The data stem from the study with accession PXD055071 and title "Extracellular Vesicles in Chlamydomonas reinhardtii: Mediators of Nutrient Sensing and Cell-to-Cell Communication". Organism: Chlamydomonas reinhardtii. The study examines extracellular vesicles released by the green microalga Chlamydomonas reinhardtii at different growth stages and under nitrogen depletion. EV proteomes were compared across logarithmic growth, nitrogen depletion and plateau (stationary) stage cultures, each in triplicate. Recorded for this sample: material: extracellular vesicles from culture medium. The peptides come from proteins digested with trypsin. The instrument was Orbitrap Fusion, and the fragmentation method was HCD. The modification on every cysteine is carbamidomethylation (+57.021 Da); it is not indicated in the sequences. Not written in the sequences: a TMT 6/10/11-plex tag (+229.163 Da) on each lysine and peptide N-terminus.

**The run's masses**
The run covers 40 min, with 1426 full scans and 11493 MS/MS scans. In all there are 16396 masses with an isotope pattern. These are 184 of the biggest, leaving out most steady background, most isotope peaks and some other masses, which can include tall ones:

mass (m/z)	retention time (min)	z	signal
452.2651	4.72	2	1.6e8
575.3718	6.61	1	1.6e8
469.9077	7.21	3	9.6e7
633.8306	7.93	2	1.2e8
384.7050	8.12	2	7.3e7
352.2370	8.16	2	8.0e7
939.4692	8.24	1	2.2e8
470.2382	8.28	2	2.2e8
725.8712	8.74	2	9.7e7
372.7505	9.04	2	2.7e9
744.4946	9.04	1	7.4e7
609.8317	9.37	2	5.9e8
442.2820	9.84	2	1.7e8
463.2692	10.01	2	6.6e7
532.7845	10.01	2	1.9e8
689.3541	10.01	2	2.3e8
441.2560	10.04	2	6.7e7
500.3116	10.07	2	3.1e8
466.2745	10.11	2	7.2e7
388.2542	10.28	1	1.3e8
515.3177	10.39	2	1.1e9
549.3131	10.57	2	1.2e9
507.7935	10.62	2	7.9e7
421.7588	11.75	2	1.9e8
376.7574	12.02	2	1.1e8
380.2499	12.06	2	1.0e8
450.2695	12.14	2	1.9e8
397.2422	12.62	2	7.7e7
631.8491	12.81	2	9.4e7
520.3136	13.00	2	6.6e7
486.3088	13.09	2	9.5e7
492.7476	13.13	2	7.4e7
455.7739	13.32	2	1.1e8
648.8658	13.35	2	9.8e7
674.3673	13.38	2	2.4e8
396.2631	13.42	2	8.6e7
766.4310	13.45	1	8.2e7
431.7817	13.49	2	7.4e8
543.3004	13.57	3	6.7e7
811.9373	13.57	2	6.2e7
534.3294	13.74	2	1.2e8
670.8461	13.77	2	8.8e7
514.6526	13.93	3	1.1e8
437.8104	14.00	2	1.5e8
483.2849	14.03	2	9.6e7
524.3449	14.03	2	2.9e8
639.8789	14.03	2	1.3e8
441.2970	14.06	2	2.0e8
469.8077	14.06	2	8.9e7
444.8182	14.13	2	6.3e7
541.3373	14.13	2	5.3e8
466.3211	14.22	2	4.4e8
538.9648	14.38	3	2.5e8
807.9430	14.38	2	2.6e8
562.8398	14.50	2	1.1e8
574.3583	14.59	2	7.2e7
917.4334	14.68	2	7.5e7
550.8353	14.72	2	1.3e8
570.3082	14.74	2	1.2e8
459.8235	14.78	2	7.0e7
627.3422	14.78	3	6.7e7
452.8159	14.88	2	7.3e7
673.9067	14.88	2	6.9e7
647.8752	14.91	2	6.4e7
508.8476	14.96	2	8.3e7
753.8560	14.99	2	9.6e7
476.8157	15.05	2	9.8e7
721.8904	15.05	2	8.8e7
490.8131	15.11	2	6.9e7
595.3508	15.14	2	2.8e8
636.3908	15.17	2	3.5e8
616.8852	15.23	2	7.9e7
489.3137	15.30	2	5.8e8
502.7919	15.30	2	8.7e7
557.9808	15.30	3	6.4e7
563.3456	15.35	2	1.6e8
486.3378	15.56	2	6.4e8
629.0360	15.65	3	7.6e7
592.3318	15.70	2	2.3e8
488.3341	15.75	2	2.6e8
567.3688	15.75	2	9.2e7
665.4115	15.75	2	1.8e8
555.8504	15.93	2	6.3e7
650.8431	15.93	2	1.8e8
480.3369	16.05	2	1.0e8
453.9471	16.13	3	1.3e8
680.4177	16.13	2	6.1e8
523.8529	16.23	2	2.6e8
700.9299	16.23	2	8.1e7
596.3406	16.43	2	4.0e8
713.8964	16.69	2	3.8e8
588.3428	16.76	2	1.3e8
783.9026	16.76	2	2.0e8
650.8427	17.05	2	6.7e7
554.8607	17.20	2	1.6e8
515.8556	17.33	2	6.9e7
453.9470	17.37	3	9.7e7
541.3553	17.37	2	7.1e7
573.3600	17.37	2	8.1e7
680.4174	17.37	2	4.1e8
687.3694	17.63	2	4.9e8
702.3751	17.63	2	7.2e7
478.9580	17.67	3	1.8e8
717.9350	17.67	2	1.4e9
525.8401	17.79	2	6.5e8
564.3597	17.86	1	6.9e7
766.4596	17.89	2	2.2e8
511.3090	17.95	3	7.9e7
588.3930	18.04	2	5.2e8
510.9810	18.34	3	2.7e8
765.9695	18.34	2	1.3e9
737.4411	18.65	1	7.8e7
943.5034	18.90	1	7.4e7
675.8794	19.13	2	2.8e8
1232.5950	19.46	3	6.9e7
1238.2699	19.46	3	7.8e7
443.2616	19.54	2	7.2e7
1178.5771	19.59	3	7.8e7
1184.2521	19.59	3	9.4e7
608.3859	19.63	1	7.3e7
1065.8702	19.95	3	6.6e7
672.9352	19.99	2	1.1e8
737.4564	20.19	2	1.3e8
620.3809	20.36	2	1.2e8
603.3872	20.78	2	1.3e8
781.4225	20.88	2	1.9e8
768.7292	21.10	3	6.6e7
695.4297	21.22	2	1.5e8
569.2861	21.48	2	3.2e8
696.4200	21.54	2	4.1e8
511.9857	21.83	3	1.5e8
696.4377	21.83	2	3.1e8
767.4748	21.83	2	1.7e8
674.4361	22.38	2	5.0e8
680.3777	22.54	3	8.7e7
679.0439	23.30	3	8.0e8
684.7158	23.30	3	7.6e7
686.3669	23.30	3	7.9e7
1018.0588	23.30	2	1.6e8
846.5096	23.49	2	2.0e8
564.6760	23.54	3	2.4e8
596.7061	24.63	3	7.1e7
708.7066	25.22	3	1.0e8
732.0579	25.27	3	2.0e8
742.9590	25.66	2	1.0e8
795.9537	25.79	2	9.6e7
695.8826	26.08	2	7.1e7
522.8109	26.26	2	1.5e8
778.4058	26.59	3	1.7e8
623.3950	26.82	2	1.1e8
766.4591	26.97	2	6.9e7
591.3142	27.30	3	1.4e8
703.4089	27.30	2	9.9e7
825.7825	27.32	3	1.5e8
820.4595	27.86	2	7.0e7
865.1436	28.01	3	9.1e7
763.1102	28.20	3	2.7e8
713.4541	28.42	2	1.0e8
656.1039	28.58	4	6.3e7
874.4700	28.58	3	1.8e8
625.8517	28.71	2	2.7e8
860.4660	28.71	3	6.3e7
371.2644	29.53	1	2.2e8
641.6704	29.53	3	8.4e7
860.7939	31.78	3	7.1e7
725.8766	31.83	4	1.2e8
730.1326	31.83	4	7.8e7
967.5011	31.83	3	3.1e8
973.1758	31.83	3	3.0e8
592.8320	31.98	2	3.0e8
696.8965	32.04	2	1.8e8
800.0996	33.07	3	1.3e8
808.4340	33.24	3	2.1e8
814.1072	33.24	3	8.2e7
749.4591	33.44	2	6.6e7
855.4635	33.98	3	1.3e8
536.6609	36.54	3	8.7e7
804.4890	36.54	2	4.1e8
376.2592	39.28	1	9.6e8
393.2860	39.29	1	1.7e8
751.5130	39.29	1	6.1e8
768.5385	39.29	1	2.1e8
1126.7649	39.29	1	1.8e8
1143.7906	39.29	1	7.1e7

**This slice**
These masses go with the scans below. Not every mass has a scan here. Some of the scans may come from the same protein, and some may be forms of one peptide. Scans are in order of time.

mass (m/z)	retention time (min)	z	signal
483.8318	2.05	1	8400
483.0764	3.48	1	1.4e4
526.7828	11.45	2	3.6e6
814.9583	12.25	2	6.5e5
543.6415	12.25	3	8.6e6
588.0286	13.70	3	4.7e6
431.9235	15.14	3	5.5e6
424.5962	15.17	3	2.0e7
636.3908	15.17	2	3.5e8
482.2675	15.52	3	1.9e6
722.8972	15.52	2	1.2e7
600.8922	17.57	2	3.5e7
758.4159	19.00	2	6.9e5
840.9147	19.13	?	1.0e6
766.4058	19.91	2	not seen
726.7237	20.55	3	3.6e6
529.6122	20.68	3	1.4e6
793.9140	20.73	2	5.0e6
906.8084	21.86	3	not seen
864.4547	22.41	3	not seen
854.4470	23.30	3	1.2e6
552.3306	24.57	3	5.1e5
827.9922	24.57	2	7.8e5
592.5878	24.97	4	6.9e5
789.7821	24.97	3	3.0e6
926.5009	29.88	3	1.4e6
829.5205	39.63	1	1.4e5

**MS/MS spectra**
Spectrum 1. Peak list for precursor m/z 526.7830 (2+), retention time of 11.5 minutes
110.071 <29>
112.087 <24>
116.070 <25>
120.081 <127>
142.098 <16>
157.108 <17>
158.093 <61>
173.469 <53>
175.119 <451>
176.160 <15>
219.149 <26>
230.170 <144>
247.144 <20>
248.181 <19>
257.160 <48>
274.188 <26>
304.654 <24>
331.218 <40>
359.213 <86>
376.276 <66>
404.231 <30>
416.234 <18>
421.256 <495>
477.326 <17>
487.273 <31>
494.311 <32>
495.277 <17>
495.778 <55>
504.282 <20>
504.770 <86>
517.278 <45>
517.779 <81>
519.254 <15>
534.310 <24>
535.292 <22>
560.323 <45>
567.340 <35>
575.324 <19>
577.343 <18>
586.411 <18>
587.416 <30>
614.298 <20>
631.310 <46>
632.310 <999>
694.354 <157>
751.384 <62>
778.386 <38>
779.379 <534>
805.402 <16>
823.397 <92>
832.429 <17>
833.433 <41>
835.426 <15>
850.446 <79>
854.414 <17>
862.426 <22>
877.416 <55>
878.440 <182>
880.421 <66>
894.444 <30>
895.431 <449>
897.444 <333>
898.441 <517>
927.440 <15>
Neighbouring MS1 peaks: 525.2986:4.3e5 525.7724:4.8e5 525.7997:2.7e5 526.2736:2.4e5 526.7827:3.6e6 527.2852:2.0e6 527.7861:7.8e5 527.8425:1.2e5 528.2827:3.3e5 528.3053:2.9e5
Labelled peaks: R-NH3 immonium = 112.087, F immonium = 120.081, y1-H2O = 157.108, y1-NH3 = 158.093, y1 = 175.119, int FV-CO = 219.149, whole tag = 230.170, int FV = 247.144, y2-NH3 = 257.160, y2 = 274.188, a1 = 331.218, b1 = 359.213, y3-NH3 = 404.231, b2 = 416.234, y3 = 421.256, b3 = 517.278, precursor-H2O(2+) = 517.779, y4-NH3 = 519.254, b4-H2O = 614.298, b4 = 632.310, y6 = 694.354, a5 = 751.384, b5 = 779.379, a6 = 850.446, b6 = 878.440
ID: EGTDFVR
Certainty: 0.98
Runners-up: -
Protein: UDP-arabinopyranose mutase (EZY11, A2PZC2)

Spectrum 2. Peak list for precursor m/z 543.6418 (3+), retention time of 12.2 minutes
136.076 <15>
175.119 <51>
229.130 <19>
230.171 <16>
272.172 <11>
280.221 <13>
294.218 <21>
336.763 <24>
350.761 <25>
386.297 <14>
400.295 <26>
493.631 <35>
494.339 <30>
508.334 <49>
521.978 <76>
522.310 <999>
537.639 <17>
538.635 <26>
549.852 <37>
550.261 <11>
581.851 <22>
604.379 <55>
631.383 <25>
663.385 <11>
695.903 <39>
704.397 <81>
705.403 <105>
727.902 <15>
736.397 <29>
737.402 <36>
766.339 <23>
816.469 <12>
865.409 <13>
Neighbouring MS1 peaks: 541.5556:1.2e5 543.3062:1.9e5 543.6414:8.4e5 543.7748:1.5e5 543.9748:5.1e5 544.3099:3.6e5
Labelled peaks: Y immonium = 136.076, y1 = 175.119, whole tag = 230.171, b1(2+) = 294.218, b2(2+) = 350.761, b3(2+) = 400.295, b5(2+) = 508.334, precursor-CH4SO(3+) = 522.310, precursor-H2O(3+) = 537.639, y4-CH4SO = 550.261, b6(2+) = 581.851, b7(2+) = 663.385, b8(2+) = 727.902, y6-CH4SO = 766.339, y7-CH4SO = 865.409
ID: KIVSEM[Oxidation]YER
Certainty: 0.90
Runners-up: -
Protein: cGMP-dependent protein kinase (CHLRE_16g663200v5, A0A2K3CTP9)

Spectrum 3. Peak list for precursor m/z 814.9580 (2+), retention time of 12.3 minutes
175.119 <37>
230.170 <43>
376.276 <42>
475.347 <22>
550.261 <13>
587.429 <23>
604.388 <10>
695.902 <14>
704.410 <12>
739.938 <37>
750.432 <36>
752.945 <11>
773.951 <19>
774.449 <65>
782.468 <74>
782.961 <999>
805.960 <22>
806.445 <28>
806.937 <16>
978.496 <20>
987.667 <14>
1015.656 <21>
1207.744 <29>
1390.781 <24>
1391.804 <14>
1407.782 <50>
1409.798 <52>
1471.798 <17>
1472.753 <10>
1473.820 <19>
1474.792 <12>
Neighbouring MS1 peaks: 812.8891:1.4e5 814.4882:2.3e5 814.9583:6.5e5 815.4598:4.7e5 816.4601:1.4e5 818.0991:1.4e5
Labelled peaks: y1 = 175.119, whole tag = 230.170, y4-CH4SO = 550.261, b1 = 587.429, precursor-CH4SO(2+) = 782.961, precursor-H2O(2+) = 805.960, precursor-NH3(2+) = 806.445, a5 = 987.667, b5 = 1015.656
ID: KIVSEM[Oxidation]YER
Certainty: 0.90
Runners-up: -
Protein: cGMP-dependent protein kinase (CHLRE_16g663200v5, A0A2K3CTP9)

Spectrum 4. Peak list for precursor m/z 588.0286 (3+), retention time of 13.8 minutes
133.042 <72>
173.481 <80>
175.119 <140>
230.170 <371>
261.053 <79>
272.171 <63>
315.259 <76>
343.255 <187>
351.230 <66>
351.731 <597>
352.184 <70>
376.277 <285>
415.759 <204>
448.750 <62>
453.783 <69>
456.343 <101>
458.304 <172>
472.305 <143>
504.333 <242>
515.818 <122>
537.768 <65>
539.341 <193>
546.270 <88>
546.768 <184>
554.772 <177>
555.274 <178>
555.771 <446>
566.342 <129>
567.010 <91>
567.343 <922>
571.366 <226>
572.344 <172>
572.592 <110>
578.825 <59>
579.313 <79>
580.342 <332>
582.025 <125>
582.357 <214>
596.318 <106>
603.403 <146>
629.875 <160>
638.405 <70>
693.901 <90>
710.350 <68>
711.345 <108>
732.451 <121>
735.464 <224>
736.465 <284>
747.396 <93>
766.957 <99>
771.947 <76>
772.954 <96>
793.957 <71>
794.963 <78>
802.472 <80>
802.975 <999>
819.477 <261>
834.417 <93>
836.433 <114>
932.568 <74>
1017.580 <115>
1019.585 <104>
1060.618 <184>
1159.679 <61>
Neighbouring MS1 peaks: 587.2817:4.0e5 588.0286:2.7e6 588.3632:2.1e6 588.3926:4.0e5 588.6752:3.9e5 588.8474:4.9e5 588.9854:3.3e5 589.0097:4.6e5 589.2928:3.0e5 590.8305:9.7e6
Labelled peaks: whole tag = 230.170, b2(2+) = 351.731, y1 = 376.277, b3(2+) = 415.759, b4(2+) = 472.305, y2 = 504.333, b5(2+) = 515.818, y8-H2O(2+) = 579.313, b6(2+) = 580.342, precursor-H2O(3+) = 582.025, precursor-NH3(3+) = 582.357, y3 = 603.403, b7(2+) = 629.875, b8(2+) = 693.901, y4 = 732.451, y5 = 819.477, y6 = 932.568, y7 = 1060.618, b6 = 1159.679
ID: KDQISEVQK
Certainty: 0.99
Runners-up: -
Protein: Large ribosomal subunit protein eL24-related N-terminal domain-containing protein (CHLRE_09g391097v5, A0A2K3DE61)

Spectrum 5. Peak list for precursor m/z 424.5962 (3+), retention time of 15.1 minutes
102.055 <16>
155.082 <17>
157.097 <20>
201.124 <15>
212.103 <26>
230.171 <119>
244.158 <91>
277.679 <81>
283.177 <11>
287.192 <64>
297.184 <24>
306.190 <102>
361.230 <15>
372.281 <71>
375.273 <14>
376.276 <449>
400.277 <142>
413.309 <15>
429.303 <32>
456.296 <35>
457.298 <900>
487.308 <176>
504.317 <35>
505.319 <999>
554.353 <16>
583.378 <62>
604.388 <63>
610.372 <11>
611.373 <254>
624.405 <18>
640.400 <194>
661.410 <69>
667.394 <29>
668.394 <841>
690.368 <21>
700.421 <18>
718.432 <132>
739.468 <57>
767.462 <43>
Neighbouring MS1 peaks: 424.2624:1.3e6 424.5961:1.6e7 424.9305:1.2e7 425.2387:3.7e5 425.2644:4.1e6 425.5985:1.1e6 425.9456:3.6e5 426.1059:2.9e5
Labelled peaks: E immonium = 102.055, int GP = 155.082, int GV = 157.097, int GPG = 212.103, whole tag = 230.171, y2-H2O(2+) = 244.158, b1 = 287.192, a2 = 372.281, y1 = 376.276, b2 = 400.277, a3 = 429.303, b3 = 457.298, y2-H2O = 487.308, y2 = 505.319, b4 = 554.353, a5 = 583.378, y3 = 604.388, b5 = 611.373, a6 = 640.400, y4 = 661.410, b6 = 668.394, y5-H2O = 700.421, y5 = 718.432, a7 = 739.468, b7 = 767.462
ID: GLGPGGVEK
Certainty: 0.99
Runners-up: -
Protein: Detergent resistant membrane protein-2 (Q1ALD6)

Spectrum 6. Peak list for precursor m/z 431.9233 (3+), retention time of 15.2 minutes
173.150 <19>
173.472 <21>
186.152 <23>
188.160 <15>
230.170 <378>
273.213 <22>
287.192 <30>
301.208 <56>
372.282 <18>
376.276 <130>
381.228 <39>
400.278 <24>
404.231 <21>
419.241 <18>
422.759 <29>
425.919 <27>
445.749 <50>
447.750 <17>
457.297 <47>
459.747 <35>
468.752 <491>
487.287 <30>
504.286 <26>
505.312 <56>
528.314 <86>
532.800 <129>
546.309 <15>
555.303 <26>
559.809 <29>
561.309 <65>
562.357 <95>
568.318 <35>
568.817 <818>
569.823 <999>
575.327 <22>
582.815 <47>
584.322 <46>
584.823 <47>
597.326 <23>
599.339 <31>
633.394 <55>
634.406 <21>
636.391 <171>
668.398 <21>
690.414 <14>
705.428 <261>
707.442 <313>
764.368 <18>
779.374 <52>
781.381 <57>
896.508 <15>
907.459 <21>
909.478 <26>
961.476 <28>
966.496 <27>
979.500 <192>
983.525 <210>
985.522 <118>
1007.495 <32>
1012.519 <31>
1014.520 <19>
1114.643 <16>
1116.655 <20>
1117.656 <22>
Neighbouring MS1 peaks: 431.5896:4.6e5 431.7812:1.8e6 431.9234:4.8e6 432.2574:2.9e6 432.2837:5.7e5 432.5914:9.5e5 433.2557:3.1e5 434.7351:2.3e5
Labelled peaks: whole tag = 230.170, b1 = 287.192, a2 = 372.282, y1 = 376.276, b2 = 400.278, y6(2+) = 419.241, precursor-H2O(3+) = 425.919, y7(2+) = 447.750, b3 = 457.297, y8(2+) = 504.286, b6 = 668.398
ID: GLGPGGVEK plus a sodium ion in place of a proton (+21.982 Da), site not determined
Certainty: 0.40
Runners-up: -
Protein: Detergent resistant membrane protein-2 (Q1ALD6), if the peptide is right

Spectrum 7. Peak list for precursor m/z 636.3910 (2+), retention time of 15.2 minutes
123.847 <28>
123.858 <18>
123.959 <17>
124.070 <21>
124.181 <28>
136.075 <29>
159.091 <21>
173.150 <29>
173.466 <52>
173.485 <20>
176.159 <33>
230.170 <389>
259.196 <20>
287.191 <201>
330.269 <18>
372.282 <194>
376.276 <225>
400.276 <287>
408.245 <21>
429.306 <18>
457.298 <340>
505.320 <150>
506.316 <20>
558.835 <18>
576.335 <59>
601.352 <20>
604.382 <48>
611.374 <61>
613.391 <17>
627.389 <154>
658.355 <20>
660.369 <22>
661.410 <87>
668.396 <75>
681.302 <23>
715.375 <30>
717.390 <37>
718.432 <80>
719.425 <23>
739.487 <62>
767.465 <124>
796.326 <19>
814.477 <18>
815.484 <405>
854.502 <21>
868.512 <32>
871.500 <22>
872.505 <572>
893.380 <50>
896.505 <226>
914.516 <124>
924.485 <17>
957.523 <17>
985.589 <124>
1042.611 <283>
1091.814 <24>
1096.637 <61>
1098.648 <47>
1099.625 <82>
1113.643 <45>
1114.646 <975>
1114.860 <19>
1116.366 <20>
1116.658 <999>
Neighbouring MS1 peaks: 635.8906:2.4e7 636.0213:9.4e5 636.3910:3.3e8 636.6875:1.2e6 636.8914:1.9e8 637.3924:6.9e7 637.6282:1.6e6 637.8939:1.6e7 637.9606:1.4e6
Same neutral mass as scan 5, in a different charge state and at about the same time. Recurring here: that scan's b5, b6, b7, y1, y2, y3, y4 and y5.
Labelled peaks: whole tag = 230.170, a1 = 259.196, b1 = 287.191, a2 = 372.282, y1 = 376.276, b2 = 400.276, y6(2+) = 408.245, a3 = 429.306, b3 = 457.298, y2 = 505.320, y3 = 604.382, b5 = 611.374, precursor-H2O(2+) = 627.389, y4 = 661.410, b6 = 668.396, y5 = 718.432, b7 = 767.465, y6 = 815.484, y7-H2O = 854.502, a8 = 868.512, y7 = 872.505, b8 = 896.505, y8 = 985.589
ID: GLGPGGVEK
Certainty: 0.99
Runners-up: -
Protein: Detergent resistant membrane protein-2 (Q1ALD6)

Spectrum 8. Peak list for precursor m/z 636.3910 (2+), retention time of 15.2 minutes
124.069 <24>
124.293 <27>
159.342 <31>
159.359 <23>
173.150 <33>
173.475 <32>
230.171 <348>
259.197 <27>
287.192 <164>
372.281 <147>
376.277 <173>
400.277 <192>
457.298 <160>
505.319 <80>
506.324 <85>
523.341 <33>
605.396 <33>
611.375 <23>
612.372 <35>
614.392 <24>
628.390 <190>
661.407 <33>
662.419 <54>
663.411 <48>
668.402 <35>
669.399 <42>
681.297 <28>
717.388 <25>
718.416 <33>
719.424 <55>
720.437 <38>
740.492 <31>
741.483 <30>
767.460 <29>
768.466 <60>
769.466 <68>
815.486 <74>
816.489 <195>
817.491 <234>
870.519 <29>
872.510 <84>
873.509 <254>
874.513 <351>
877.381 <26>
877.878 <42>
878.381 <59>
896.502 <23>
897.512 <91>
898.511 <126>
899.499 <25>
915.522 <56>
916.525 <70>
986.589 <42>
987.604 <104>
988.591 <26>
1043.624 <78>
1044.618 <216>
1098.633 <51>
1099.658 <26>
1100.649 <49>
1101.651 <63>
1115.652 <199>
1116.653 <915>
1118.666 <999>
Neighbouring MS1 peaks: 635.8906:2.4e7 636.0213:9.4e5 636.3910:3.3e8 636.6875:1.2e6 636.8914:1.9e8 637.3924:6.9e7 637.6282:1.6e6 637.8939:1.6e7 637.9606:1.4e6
Same precursor as scan 7 and at about the same time. The peaks in common include that scan's b6, b7, b8, y1, y2, y4, y6 and y7.
Labelled peaks: whole tag = 230.171, a1 = 259.197, b1 = 287.192, a2 = 372.281, y1 = 376.277, b2 = 400.277, b3 = 457.298, y2 = 505.319, b5 = 611.375, y4 = 661.407, b6 = 668.402, b7 = 767.460, y6 = 815.486, y7 = 872.510, b8 = 896.502
ID: GLGPGGVEK
Certainty: 0.99
Runners-up: -
Protein: Detergent resistant membrane protein-2 (Q1ALD6)

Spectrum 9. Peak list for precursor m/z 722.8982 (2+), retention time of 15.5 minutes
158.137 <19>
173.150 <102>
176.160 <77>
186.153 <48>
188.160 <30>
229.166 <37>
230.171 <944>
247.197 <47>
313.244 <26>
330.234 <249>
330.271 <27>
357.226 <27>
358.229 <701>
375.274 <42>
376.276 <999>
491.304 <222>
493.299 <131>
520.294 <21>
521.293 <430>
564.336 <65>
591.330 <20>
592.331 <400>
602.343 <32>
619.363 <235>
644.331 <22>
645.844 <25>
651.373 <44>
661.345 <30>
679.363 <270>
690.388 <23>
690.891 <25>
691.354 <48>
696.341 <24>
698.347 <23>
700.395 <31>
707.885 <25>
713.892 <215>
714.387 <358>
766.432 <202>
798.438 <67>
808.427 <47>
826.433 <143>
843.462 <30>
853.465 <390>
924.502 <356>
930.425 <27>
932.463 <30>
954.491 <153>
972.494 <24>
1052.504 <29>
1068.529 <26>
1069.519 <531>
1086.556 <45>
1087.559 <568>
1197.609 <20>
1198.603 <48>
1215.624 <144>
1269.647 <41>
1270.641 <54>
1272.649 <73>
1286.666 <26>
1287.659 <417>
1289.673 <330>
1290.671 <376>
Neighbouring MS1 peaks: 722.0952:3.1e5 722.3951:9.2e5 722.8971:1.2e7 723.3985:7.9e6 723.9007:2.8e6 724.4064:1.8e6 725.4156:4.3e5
Labelled peaks: whole tag = 230.171, a1 = 330.234, b1 = 358.229, y1 = 376.276, y2 = 491.304, a2 = 493.299, b2 = 521.293, a3 = 564.336, b3 = 592.331, y3 = 619.363, b4 = 679.363, precursor-H2O(2+) = 713.892, precursor-NH3(2+) = 714.387, y4 = 766.432, a5 = 798.438, b5-H2O = 808.427, b5 = 826.433, y5 = 853.465, y6 = 924.502, b6 = 954.491, b7 = 1069.519, y7 = 1087.559
ID: QYASFQDK
Certainty: 0.99
Runners-up: -
Protein: cGMP-dependent protein kinase (CHLRE_16g663200v5, A0A2K3CTP9)

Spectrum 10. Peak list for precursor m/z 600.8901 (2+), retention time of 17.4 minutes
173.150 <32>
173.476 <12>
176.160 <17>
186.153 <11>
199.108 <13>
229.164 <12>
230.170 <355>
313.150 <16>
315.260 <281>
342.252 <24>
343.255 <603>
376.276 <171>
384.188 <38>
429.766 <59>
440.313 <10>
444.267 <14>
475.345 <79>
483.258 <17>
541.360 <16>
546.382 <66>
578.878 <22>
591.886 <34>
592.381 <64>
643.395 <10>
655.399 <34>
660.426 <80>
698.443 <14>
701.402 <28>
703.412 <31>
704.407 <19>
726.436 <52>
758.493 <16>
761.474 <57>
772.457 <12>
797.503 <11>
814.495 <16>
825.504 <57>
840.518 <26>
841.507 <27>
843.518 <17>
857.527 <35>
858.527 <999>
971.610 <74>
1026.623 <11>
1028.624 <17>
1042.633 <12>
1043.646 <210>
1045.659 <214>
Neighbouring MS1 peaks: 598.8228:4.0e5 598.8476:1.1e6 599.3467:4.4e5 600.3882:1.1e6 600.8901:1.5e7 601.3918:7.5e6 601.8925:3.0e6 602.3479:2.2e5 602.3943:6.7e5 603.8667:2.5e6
Labelled peaks: int PT = 199.108, whole tag = 230.170, int PTN = 313.150, a1 = 315.260, b1 = 343.255, y1 = 376.276, int PTNA = 384.188, y6(2+) = 429.766, y2 = 475.345, int PTNAV = 483.258, b3 = 541.360, y3 = 546.382, precursor-H2O(2+) = 591.886, precursor-NH3(2+) = 592.381, y4-NH3 = 643.395, b4 = 655.399, y4 = 660.426, a5 = 698.443, b5 = 726.436, y5 = 761.474, b6 = 825.504, y6-H2O = 840.518, y6-NH3 = 841.507, y6 = 858.527
ID: LPTNAVK
Certainty: 0.95
Runners-up: -
Protein: cGMP-dependent protein kinase (CHLRE_16g663200v5, A0A2K3CTP9)

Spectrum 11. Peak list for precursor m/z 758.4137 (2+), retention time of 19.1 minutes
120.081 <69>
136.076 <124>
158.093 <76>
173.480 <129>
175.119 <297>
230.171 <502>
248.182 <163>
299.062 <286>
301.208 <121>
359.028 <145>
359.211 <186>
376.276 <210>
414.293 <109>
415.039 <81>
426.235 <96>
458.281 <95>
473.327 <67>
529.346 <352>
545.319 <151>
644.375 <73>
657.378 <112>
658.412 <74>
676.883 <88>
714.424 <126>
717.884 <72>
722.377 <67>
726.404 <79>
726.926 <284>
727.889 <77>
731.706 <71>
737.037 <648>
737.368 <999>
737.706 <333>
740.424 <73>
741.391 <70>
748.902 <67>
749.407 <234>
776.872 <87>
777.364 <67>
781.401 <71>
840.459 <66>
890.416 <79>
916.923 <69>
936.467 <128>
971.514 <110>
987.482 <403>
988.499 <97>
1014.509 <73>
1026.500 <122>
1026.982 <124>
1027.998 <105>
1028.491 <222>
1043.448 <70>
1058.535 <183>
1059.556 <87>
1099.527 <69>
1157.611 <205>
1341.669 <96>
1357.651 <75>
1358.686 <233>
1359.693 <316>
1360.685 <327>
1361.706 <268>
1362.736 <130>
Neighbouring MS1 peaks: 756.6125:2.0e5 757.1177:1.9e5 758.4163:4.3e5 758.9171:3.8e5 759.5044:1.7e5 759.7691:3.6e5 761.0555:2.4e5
Labelled peaks: y1-NH3 = 158.093, y1 = 175.119, whole tag = 230.171, b1 = 359.211, b2 = 458.281, y5 = 529.346, b3 = 545.319, y6 = 644.375, precursor-H2O(2+) = 749.407, y9 = 971.514, b7 = 987.482, y10 = 1058.535
ID: EVSPTEDIGLAR
Certainty: 0.99
Runners-up: -
Protein: AAA+ ATPase domain-containing protein (CHLRE_16g685450v5, A0A2K3CUR8)

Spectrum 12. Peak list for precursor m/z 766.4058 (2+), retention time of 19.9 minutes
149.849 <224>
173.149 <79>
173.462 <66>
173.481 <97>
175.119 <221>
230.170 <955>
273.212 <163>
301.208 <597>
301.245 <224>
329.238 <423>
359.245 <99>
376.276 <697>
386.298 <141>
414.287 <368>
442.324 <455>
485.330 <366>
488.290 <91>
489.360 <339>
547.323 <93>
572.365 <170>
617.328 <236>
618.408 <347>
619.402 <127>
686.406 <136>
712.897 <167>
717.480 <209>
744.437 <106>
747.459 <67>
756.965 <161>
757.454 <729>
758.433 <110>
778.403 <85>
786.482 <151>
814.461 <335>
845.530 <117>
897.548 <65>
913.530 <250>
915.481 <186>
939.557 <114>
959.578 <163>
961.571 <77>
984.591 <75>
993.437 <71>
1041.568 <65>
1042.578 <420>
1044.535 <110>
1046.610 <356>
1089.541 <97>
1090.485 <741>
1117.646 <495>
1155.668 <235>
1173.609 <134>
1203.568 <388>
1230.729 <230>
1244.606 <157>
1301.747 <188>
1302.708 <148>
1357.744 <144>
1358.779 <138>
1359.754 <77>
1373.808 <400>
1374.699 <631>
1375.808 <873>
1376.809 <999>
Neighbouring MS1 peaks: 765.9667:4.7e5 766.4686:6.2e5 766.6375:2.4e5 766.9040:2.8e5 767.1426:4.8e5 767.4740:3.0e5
Labelled peaks: y1 = 175.119, whole tag = 230.170, a1 = 301.245, b1 = 329.238, y3 = 359.245, b2 = 442.324, y4 = 488.290, y5 = 617.328, b6 = 915.481, y8 = 993.437, b7 = 1044.535, y9 = 1090.485, y10 = 1203.568, b9 = 1244.606
ID: VLPTCDEEALR
Certainty: 0.99
Runners-up: -
Protein: HotDog ACOT-type domain-containing protein (CHLRE_01g037350v5, A0A2K3E750)
Likely also present: AIASNQVEIK/2 at m/z 765.96, with y1 = 376.276, b3 = 485.330, y2 = 489.360, b4 = 572.365, y3 = 618.408, b5 = 686.406, b6 = 814.461, y5 = 845.530, b7 = 913.530, y6 = 959.578, b8 = 1042.578, y7 = 1046.610, y8 = 1117.646, y9 = 1230.729

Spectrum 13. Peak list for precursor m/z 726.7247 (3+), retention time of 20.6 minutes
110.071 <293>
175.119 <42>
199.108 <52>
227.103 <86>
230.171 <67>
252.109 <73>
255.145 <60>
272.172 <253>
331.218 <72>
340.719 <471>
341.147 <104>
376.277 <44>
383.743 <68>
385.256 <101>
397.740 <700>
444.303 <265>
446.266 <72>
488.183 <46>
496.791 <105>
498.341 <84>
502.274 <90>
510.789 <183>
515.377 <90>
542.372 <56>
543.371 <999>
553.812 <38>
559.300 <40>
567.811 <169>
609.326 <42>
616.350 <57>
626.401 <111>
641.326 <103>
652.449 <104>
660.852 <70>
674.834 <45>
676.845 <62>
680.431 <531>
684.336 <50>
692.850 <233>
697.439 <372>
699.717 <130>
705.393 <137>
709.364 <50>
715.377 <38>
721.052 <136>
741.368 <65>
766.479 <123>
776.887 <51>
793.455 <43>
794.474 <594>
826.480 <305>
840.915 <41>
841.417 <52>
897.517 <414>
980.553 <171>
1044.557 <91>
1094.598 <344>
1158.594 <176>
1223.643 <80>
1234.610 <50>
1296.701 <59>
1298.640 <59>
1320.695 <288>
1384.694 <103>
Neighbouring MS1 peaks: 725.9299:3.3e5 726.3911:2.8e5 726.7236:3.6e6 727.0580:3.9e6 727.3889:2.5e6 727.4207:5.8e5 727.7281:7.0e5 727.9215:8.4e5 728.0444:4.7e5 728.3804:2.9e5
Labelled peaks: H immonium = 110.071, y1 = 175.119, int PE-CO = 199.108, int PE = 227.103, whole tag = 230.171, int HN = 252.109, y2-NH3 = 255.145, y2 = 272.172, b1 = 331.218, b4(2+) = 340.719, int NPE = 341.147, y3 = 385.256, b5(2+) = 397.740, b2 = 444.303, b6(2+) = 446.266, int PENM[Oxidation] = 488.183, y4 = 498.341, b7-NH3(2+) = 502.274, b7(2+) = 510.789, a3 = 515.377, b3 = 543.371, b8-NH3(2+) = 559.300, b8(2+) = 567.811, y5 = 626.401, b9(2+) = 641.326, y12-CH4SO(2+) = 660.852, b10(2+) = 676.845, b4 = 680.431, y12-NH3(2+) = 684.336, y12(2+) = 692.850, y6 = 697.439, precursor-CH4SO(3+) = 705.393, precursor-NH3(3+) = 721.052, b11(2+) = 741.368, a5 = 766.479, b12(2+) = 776.887, b5 = 794.474, y7 = 826.480, b13(2+) = 840.915, b13(2+)+i = 841.417, y8 = 897.517, y9-CH4SO = 980.553, y9 = 1044.557, y10-CH4SO = 1094.598, y10 = 1158.594, y11-CH4SO = 1223.643, y12-CH4SO = 1320.695, y12 = 1384.694
ID: TLVHNPENM[Oxidation]AEAQLLPR
Certainty: 0.99
Runners-up: -
Protein: Uncharacterized protein (CHLRE_06g307750v5, A8IMR9)

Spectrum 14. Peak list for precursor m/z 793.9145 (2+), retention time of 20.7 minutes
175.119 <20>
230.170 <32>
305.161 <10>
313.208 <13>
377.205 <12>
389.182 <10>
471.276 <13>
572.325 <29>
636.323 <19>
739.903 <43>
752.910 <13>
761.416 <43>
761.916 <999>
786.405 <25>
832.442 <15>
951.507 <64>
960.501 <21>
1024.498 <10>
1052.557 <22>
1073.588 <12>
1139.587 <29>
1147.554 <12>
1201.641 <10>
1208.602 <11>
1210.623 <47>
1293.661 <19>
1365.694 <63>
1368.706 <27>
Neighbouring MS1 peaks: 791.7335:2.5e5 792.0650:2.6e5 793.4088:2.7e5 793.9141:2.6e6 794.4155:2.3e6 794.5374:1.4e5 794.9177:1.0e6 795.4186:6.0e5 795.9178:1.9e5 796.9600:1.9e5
Labelled peaks: y1 = 175.119, whole tag = 230.170, y2-NH3 = 305.161, b1 = 377.205, b3-CH4SO = 471.276, b4-CH4SO = 572.325, b4 = 636.323, precursor-CH4SO(2+) = 761.916, b6-CH4SO = 832.442, y7 = 951.507, b7-CH4SO = 960.501, b7 = 1024.498, y8 = 1052.557, b8-CH4SO = 1073.588, y9 = 1139.587, b9-CH4SO = 1201.641, y10 = 1210.623
ID: M[Oxidation]ASTPYQLQFR
Certainty: 0.90
Runners-up: -
Protein: Transmembrane 9 superfamily member (CHLRE_01g024350v5, A8HQ21)

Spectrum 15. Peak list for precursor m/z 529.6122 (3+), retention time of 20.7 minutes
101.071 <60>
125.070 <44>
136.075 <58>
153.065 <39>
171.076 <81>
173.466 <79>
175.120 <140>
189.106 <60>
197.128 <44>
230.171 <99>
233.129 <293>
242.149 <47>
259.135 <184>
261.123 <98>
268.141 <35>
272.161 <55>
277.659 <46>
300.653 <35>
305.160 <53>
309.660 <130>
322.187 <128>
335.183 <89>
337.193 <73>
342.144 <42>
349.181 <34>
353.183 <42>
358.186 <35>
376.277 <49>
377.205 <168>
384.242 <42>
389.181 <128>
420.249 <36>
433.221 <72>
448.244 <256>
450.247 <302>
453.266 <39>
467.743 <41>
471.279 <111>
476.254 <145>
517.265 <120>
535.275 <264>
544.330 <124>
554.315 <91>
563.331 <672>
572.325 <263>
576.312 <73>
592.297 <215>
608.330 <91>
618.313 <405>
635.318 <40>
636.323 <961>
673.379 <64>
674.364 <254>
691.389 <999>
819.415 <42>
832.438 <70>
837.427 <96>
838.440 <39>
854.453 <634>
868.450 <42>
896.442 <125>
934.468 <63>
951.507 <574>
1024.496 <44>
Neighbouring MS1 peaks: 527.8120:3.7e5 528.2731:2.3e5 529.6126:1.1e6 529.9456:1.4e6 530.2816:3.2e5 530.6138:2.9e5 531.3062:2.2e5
The same neutral mass as scan 14, in a different charge state and at about the same time. The peaks in common include that scan's b1, b4, b7, y1 and y7.
Labelled peaks: Q immonium = 101.071, Y immonium = 136.075, y1 = 175.120, whole tag = 230.171, int PY-CO = 233.129, int QL = 242.149, int PY = 261.123, y2-NH3 = 305.160, y2 = 322.187, b1 = 377.205, b2-CH4SO = 384.242, int PYQ = 389.181, a2 = 420.249, y3-NH3 = 433.221, b2 = 448.244, y3 = 450.247, y7-NH3(2+) = 467.743, b3-CH4SO = 471.279, y7(2+) = 476.254, b3-H2O = 517.265, b3 = 535.275, y4 = 563.331, b4-CH4SO = 572.325, a4 = 608.330, b4-H2O = 618.313, b4 = 636.323, y5-NH3 = 674.364, y5 = 691.389, b6-CH4SO = 832.438, y6-NH3 = 837.427, y6 = 854.453, a6 = 868.450, b6 = 896.442, y7 = 951.507, b7 = 1024.496
ID: M[Oxidation]ASTPYQLQFR
Certainty: 0.99
Runners-up: -
Protein: Transmembrane 9 superfamily member (CHLRE_01g024350v5, A8HQ21)

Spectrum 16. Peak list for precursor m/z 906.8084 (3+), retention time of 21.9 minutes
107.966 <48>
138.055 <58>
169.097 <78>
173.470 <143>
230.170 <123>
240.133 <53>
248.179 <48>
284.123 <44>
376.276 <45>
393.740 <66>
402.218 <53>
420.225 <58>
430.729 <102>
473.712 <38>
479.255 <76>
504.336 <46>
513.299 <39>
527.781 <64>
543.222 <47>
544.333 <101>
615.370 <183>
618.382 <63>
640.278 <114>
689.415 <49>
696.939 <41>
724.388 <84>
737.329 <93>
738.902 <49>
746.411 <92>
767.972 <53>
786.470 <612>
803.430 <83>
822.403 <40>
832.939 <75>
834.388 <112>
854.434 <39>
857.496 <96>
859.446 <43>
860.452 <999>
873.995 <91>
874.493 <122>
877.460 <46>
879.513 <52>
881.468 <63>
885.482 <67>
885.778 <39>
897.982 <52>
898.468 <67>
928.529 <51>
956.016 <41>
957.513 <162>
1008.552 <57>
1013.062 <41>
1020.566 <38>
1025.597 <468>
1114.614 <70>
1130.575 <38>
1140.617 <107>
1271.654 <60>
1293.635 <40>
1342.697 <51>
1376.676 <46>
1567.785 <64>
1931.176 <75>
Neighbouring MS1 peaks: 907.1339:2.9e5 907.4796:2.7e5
Labelled peaks: int PA = 169.097, whole tag = 230.170, int PAA = 240.133, int DPA = 284.123, y5(2+) = 393.740, int PPPQ = 420.225, y2 = 504.336, y8(2+) = 513.299, int PQAMD = 543.222, b4 = 544.333, b5 = 615.370, y3 = 618.382, int PPQAMD = 640.278, y4 = 689.415, b6 = 746.411, y5 = 786.470, b7 = 803.430, y14(2+) = 832.939, y6 = 857.496, b8 = 860.452, y15(2+) = 881.468, y7 = 928.529, b9 = 957.513, y8-NH3 = 1008.552, y8 = 1025.597, y9 = 1140.617, y10 = 1271.654, y11 = 1342.697, y13 = 1567.785
ID: GSAVAMGGPPPPQAMDPAAPANKQ
Certainty: 0.99
Runners-up: -
Protein: Detergent resistant membrane protein-2 (Q1ALD6)

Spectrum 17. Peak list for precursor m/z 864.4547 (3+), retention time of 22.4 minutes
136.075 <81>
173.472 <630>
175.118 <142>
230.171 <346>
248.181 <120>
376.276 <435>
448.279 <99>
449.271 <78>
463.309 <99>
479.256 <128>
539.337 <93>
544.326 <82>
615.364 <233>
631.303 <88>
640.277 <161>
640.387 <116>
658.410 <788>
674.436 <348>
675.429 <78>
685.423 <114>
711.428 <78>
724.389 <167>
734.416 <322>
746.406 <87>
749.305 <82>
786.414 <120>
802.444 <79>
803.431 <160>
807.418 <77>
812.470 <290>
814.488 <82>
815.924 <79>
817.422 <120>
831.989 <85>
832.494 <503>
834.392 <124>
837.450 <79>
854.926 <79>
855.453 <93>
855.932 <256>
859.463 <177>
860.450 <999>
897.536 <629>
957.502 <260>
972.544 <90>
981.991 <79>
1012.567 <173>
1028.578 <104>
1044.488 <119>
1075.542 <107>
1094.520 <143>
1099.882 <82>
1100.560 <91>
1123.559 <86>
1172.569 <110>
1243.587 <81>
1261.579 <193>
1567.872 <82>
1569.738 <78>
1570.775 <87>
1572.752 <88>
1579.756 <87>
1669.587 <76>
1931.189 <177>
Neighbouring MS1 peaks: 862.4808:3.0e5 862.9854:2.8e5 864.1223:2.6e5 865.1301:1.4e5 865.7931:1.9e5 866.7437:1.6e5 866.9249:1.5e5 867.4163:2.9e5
Labelled peaks: whole tag = 230.171, y1 = 376.276, y7(2+) = 449.271, b4 = 544.326, b5 = 615.364, int PPQAMD = 640.277, y4 = 658.410, b6 = 746.406, b7 = 803.431, y14(2+) = 817.422, b8 = 860.450, y7 = 897.536, b9 = 957.502, y8 = 1012.567, y21-NH3(2+) = 1100.560
ID: GSAVAMGGPPPPQAMDPAAPANK picked at isotope +1
Certainty: 0.90
Runners-up: -
Protein: Detergent resistant membrane protein-2 (Q1ALD6)

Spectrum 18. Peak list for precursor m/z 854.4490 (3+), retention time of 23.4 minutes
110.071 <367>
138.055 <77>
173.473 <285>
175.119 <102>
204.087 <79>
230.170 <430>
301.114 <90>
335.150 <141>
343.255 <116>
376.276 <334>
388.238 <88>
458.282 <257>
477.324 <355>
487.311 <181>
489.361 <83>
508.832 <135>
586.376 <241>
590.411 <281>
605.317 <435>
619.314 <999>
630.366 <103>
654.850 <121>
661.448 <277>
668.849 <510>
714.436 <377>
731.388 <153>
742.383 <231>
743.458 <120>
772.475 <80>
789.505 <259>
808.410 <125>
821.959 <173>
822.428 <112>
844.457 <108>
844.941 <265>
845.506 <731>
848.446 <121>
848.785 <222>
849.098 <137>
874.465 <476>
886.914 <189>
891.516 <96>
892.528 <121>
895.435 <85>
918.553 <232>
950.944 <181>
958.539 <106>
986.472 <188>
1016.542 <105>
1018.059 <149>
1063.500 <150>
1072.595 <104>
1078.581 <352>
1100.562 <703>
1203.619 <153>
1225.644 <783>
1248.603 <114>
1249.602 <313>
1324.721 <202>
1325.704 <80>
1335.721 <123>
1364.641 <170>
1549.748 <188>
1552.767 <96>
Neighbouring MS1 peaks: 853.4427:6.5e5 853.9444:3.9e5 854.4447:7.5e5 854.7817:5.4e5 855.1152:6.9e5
Labelled peaks: H immonium = 110.071, whole tag = 230.170, y1 = 376.276, b2 = 388.238, y2 = 477.324, b3 = 487.311, b4 = 586.376, y3 = 590.411, b9(2+) = 619.314, y4 = 661.448, b10(2+) = 668.849, b5 = 714.436, y10(2+) = 731.388, b11(2+) = 742.383, y5-NH3 = 772.475, y5 = 789.505, precursor-H2O(3+) = 848.446, precursor-NH3(3+) = 848.785, b6 = 874.465, b13(2+) = 886.914, y6 = 918.553, b14(2+) = 950.944, b15(2+) = 986.472, y7 = 1078.581, b8 = 1100.562, y8 = 1225.644, y9 = 1324.721
ID: SAVVQCPEHVFCEQAITK
Certainty: 0.99
Runners-up: -
Protein: cGMP-dependent protein kinase (CHLRE_16g663200v5, A0A2K3CTP9)

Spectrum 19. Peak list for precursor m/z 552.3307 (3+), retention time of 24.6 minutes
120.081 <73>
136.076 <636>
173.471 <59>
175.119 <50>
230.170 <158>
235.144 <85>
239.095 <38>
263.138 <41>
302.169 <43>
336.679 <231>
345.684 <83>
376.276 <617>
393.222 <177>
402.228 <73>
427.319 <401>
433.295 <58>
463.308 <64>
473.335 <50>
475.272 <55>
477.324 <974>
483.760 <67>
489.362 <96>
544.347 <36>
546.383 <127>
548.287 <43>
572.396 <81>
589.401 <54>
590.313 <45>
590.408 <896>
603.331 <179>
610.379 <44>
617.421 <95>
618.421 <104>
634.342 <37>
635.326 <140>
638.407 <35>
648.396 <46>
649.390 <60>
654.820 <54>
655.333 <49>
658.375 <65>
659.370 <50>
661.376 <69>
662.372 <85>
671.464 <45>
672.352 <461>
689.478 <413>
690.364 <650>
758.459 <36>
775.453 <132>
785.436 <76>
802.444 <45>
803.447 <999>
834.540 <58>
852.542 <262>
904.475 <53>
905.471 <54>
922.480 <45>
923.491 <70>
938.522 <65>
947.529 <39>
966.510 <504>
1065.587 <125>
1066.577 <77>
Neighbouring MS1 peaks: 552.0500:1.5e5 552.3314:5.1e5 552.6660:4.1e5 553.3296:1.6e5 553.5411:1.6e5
Labelled peaks: Y immonium = 136.076, whole tag = 230.170, int YV-CO = 235.144, int YV = 263.138, y1 = 376.276, b3 = 475.272, y2 = 477.324, y3-H2O = 572.396, y3 = 590.408, b4 = 603.331, a5 = 662.372, y4-H2O = 671.464, b5-H2O = 672.352, y4 = 689.478, b5 = 690.364, a6 = 775.453, b6-H2O = 785.436, b6 = 803.447, y5 = 852.542, a7 = 938.522, b7 = 966.510, b8 = 1065.587
ID: GSTQSLYVLTK
Certainty: 0.99
Runners-up: -
Protein: BBSome complex member BBS5 PH domain-containing protein (CHLRE_06g267550v5, A8HWI3)

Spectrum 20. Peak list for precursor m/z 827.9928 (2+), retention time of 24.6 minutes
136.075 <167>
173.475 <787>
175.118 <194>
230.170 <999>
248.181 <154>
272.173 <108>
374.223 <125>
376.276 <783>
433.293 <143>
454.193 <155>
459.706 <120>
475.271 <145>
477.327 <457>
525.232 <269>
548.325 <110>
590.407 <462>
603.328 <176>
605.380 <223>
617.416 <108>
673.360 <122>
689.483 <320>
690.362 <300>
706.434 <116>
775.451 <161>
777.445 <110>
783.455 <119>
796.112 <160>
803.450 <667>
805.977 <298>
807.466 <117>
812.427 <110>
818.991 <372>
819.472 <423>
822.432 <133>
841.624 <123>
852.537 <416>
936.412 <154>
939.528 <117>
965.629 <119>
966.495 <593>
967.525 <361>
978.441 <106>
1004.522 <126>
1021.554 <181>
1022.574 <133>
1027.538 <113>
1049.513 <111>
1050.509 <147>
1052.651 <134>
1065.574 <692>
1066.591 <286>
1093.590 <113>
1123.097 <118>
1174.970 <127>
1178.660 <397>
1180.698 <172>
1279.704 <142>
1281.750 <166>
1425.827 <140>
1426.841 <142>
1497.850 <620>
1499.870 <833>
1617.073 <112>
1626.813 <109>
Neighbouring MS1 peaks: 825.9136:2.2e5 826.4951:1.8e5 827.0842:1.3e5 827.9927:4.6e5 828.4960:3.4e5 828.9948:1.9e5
Same neutral mass as scan 19, in a different charge state and at about the same time. The peaks in common include scan 19's b6, b7, b8, y1, y2, y3, y4 and y5.
Labelled peaks: Y immonium = 136.075, whole tag = 230.170, b2 = 374.223, y1 = 376.276, b3 = 475.271, y2 = 477.327, y3 = 590.407, b4 = 603.328, y4 = 689.483, b5 = 690.362, a6 = 775.451, b6 = 803.450, precursor-H2O(2+) = 818.991, precursor-NH3(2+) = 819.472, y5 = 852.537, y6 = 965.629, b7 = 966.495, y7 = 1052.651, b8 = 1065.574, b9 = 1178.660, y8 = 1180.698, b10 = 1279.704, y9 = 1281.750
ID: GSTQSLYVLTK
Certainty: 0.99
Runners-up: -
Protein: BBSome complex member BBS5 PH domain-containing protein (CHLRE_06g267550v5, A8HWI3)

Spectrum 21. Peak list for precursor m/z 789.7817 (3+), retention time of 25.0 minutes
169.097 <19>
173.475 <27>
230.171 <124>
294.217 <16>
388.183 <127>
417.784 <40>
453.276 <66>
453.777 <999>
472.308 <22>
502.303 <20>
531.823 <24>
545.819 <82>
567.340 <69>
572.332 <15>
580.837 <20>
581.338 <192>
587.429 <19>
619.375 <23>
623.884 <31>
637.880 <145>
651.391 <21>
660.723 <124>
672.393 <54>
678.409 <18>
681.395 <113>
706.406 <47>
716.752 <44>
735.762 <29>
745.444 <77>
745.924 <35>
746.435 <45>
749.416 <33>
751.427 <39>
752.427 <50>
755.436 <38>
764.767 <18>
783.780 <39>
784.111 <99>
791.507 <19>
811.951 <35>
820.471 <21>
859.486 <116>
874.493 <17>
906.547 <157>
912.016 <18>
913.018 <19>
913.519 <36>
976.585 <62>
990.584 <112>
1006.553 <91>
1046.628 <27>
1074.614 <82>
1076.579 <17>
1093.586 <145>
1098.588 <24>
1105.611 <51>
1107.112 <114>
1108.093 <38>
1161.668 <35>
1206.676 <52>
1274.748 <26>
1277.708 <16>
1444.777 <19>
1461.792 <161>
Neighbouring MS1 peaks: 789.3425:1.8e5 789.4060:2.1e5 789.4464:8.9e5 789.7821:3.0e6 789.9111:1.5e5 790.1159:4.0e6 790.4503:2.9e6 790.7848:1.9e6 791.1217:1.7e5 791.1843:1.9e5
Labelled peaks: int PA = 169.097, whole tag = 230.171, b1(2+) = 294.217, y5 = 388.183, b4(2+) = 453.777, int NK = 472.308, b5(2+) = 502.303, b6(2+) = 545.819, b7-H2O(2+) = 572.332, b7(2+) = 581.338, b1 = 587.429, int FNK = 619.375, b8(2+) = 637.880, b9-H2O(2+) = 672.393, b9(2+) = 681.395, int SFNK = 706.406, y6 = 745.444, b10-H2O(2+) = 745.924, precursor-H2O(3+) = 783.780, precursor-NH3(3+) = 784.111, b11(2+) = 811.951, y7 = 859.486, b4 = 906.547, b12(2+) = 990.584, y8 = 1006.553, y9 = 1093.586, b7 = 1161.668, y10 = 1206.676, b8 = 1274.748, y11 = 1277.708, y13-NH3 = 1444.777, y13 = 1461.792
ID: KFGDPSALSFNKPAGSG
Certainty: 0.99
Runners-up: -
Protein: ALA-interacting subunit (CHLRE_06g278300v5, A0A2K3DPF9)

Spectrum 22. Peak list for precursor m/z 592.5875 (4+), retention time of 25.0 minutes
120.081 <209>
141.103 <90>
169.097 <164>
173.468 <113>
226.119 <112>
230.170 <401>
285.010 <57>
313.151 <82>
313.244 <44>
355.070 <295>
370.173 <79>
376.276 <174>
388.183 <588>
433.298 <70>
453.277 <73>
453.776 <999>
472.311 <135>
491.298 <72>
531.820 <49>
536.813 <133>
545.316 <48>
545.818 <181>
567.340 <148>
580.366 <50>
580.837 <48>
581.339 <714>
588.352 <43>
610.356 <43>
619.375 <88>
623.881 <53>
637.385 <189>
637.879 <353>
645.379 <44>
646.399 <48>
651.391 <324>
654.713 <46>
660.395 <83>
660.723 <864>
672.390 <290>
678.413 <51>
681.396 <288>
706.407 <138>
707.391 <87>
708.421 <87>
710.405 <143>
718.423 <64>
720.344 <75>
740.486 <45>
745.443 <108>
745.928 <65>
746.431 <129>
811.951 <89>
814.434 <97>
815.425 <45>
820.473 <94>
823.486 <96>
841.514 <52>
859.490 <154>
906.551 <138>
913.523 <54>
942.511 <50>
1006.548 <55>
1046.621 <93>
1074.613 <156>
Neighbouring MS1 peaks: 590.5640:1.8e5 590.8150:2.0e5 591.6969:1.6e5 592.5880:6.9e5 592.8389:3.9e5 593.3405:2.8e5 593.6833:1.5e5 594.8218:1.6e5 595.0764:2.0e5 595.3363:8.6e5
The same neutral mass as scan 21, in a different charge state and at about the same time. Shared peaks include that scan's b7(2+), b8(2+), b9(2+), b11(2+), y5, y6, y7 and y8.
Labelled peaks: F immonium = 120.081, int PA-CO = 141.103, int PA = 169.097, int PAG = 226.119, whole tag = 230.170, int PAGS = 313.151, y5-H2O = 370.173, y5 = 388.183, b4(2+) = 453.776, int NK = 472.311, b6-H2O(2+) = 536.813, b6(2+) = 545.818, b7(2+) = 581.339, int FNK = 619.375, b8(2+) = 637.879, b12(3+) = 660.723, b9-H2O(2+) = 672.390, b9(2+) = 681.396, int SFNK = 706.407, y6 = 745.443, b10-H2O(2+) = 745.928, b11(2+) = 811.951, y7 = 859.490, b4 = 906.551, y8 = 1006.548
ID: KFGDPSALSFNKPAGSG
Certainty: 0.99
Runners-up: -
Protein: ALA-interacting subunit (CHLRE_06g278300v5, A0A2K3DPF9)

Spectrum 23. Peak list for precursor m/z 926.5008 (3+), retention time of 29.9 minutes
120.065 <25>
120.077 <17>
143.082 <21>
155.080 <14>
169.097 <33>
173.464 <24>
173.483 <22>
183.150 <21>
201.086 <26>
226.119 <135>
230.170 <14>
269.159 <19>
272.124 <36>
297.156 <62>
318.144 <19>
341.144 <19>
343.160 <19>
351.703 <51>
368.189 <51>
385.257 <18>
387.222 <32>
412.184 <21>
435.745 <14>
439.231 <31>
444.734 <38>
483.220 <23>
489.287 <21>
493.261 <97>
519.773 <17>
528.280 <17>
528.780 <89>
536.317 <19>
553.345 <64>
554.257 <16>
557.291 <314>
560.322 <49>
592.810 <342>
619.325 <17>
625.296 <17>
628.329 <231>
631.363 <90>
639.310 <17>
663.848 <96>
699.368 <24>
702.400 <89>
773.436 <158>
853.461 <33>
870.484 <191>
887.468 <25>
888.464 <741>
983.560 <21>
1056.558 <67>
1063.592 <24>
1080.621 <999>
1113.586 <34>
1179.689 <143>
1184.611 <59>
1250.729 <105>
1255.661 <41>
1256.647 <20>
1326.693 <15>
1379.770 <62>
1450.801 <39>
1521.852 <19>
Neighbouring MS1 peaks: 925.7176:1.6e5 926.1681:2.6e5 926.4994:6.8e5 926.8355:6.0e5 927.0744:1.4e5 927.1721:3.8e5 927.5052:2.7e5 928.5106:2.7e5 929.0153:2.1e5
Labelled peaks: int AA = 143.082, int PG = 155.080, int PA = 169.097, int AE = 201.086, int PAG = 226.119, whole tag = 230.170, int AAE = 272.124, int PAGA = 297.156, int PGY = 318.144, int DPAG = 341.144, int AAAE = 343.160, y3 = 385.257, y7(2+) = 387.222, y8(2+) = 435.745, int PAGAAA = 439.231, b3 = 489.287, int PLPGY = 528.280, y5-NH3 = 536.317, y5 = 553.345, b4 = 560.322, b5 = 631.363, b6 = 702.400, b7 = 773.436, y8-NH3 = 853.461, y8 = 870.484, b8 = 888.464, y9 = 983.560, b10 = 1056.558, y10-NH3 = 1063.592, y10 = 1080.621, b11 = 1113.586, y11 = 1179.689, b12 = 1184.611, y12 = 1250.729, b13 = 1255.661, b14 = 1326.693, y13 = 1379.770, y14 = 1450.801, y15 = 1521.852
ID: STAAAAADPAGAAAAEAVPLPGYPAPLR picked at isotope +1
Certainty: 0.99
Runners-up: -
Protein: Uncharacterized protein (CHLRE_09g402256v5, A0A2K3DF50)

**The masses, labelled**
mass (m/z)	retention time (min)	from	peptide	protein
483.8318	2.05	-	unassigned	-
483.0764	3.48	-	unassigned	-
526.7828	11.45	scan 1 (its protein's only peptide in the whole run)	EGTDFVR	EZY11 (rests on one peptide)
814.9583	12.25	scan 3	KIVSEM[Oxidation]YER	cGMP-dependent protein kinase (A0A2K3CTP9)
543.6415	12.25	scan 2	KIVSEM[Oxidation]YER	cGMP-dependent protein kinase (A0A2K3CTP9)
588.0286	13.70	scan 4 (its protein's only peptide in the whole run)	KDQISEVQK	Large ribosomal subunit protein eL24-related N-terminal domain-containing protein (A0A2K3DE61) (rests on one peptide)
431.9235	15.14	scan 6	GLGPGGVEK and a sodium ion in place of a proton (+21.982 Da), position not fixed by the fragments (only a guess)	Detergent resistant membrane protein-2 (Q1ALD6), if the peptide is right
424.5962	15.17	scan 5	GLGPGGVEK	Detergent resistant membrane protein-2 (Q1ALD6)
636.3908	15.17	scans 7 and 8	GLGPGGVEK	Detergent resistant membrane protein-2 (Q1ALD6)
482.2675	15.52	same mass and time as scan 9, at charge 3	QYASFQDK	cGMP-dependent protein kinase (A0A2K3CTP9)
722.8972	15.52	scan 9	QYASFQDK	cGMP-dependent protein kinase (A0A2K3CTP9)
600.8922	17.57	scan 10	LPTNAVK	cGMP-dependent protein kinase (A0A2K3CTP9)
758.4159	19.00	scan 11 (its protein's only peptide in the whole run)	EVSPTEDIGLAR	AAA+ ATPase domain-containing protein (A0A2K3CUR8) (rests on one peptide)
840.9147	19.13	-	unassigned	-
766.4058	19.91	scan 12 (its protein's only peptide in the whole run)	VLPTCDEEALR	HotDog ACOT-type domain-containing protein (A0A2K3E750) (rests on one peptide)
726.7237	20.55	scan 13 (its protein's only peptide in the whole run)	TLVHNPENM[Oxidation]AEAQLLPR	Uncharacterized protein (A8IMR9) (rests on one peptide)
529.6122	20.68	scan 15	M[Oxidation]ASTPYQLQFR	Transmembrane 9 superfamily member (A8HQ21)
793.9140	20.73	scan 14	M[Oxidation]ASTPYQLQFR	Transmembrane 9 superfamily member (A8HQ21)
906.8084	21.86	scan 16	GSAVAMGGPPPPQAMDPAAPANKQ	Detergent resistant membrane protein-2 (Q1ALD6)
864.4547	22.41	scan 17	GSAVAMGGPPPPQAMDPAAPANK picked at isotope +1	Detergent resistant membrane protein-2 (Q1ALD6)
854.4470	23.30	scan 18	SAVVQCPEHVFCEQAITK	cGMP-dependent protein kinase (A0A2K3CTP9)
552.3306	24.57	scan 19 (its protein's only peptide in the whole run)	GSTQSLYVLTK	BBSome complex member BBS5 PH domain-containing protein (A8HWI3) (rests on one peptide)
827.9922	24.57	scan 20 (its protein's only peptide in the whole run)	GSTQSLYVLTK	BBSome complex member BBS5 PH domain-containing protein (A8HWI3) (rests on one peptide)
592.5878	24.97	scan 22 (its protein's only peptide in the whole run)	KFGDPSALSFNKPAGSG	ALA-interacting subunit (A0A2K3DPF9) (rests on one peptide)
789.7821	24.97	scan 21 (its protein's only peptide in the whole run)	KFGDPSALSFNKPAGSG	ALA-interacting subunit (A0A2K3DPF9) (rests on one peptide)
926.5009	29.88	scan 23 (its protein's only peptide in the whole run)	STAAAAADPAGAAAAEAVPLPGYPAPLR picked at isotope +1	Uncharacterized protein (A0A2K3DF50) (rests on one peptide)
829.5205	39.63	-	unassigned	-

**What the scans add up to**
- Scans 2, 3, 9, 10 and 18: 4 peptides of cGMP-dependent protein kinase (CHLRE_16g663200v5, A0A2K3CTP9). These scans cover residues 22-28, 57-65, 397-414 and 424-431 of its 707 residues.
- Scans 5, 7, 8, 16 and 17: 3 peptides of Detergent resistant membrane protein-2 (Q1ALD6). These scans cover residues 119-151 of its 151 residues. Scan 6 may belong here too.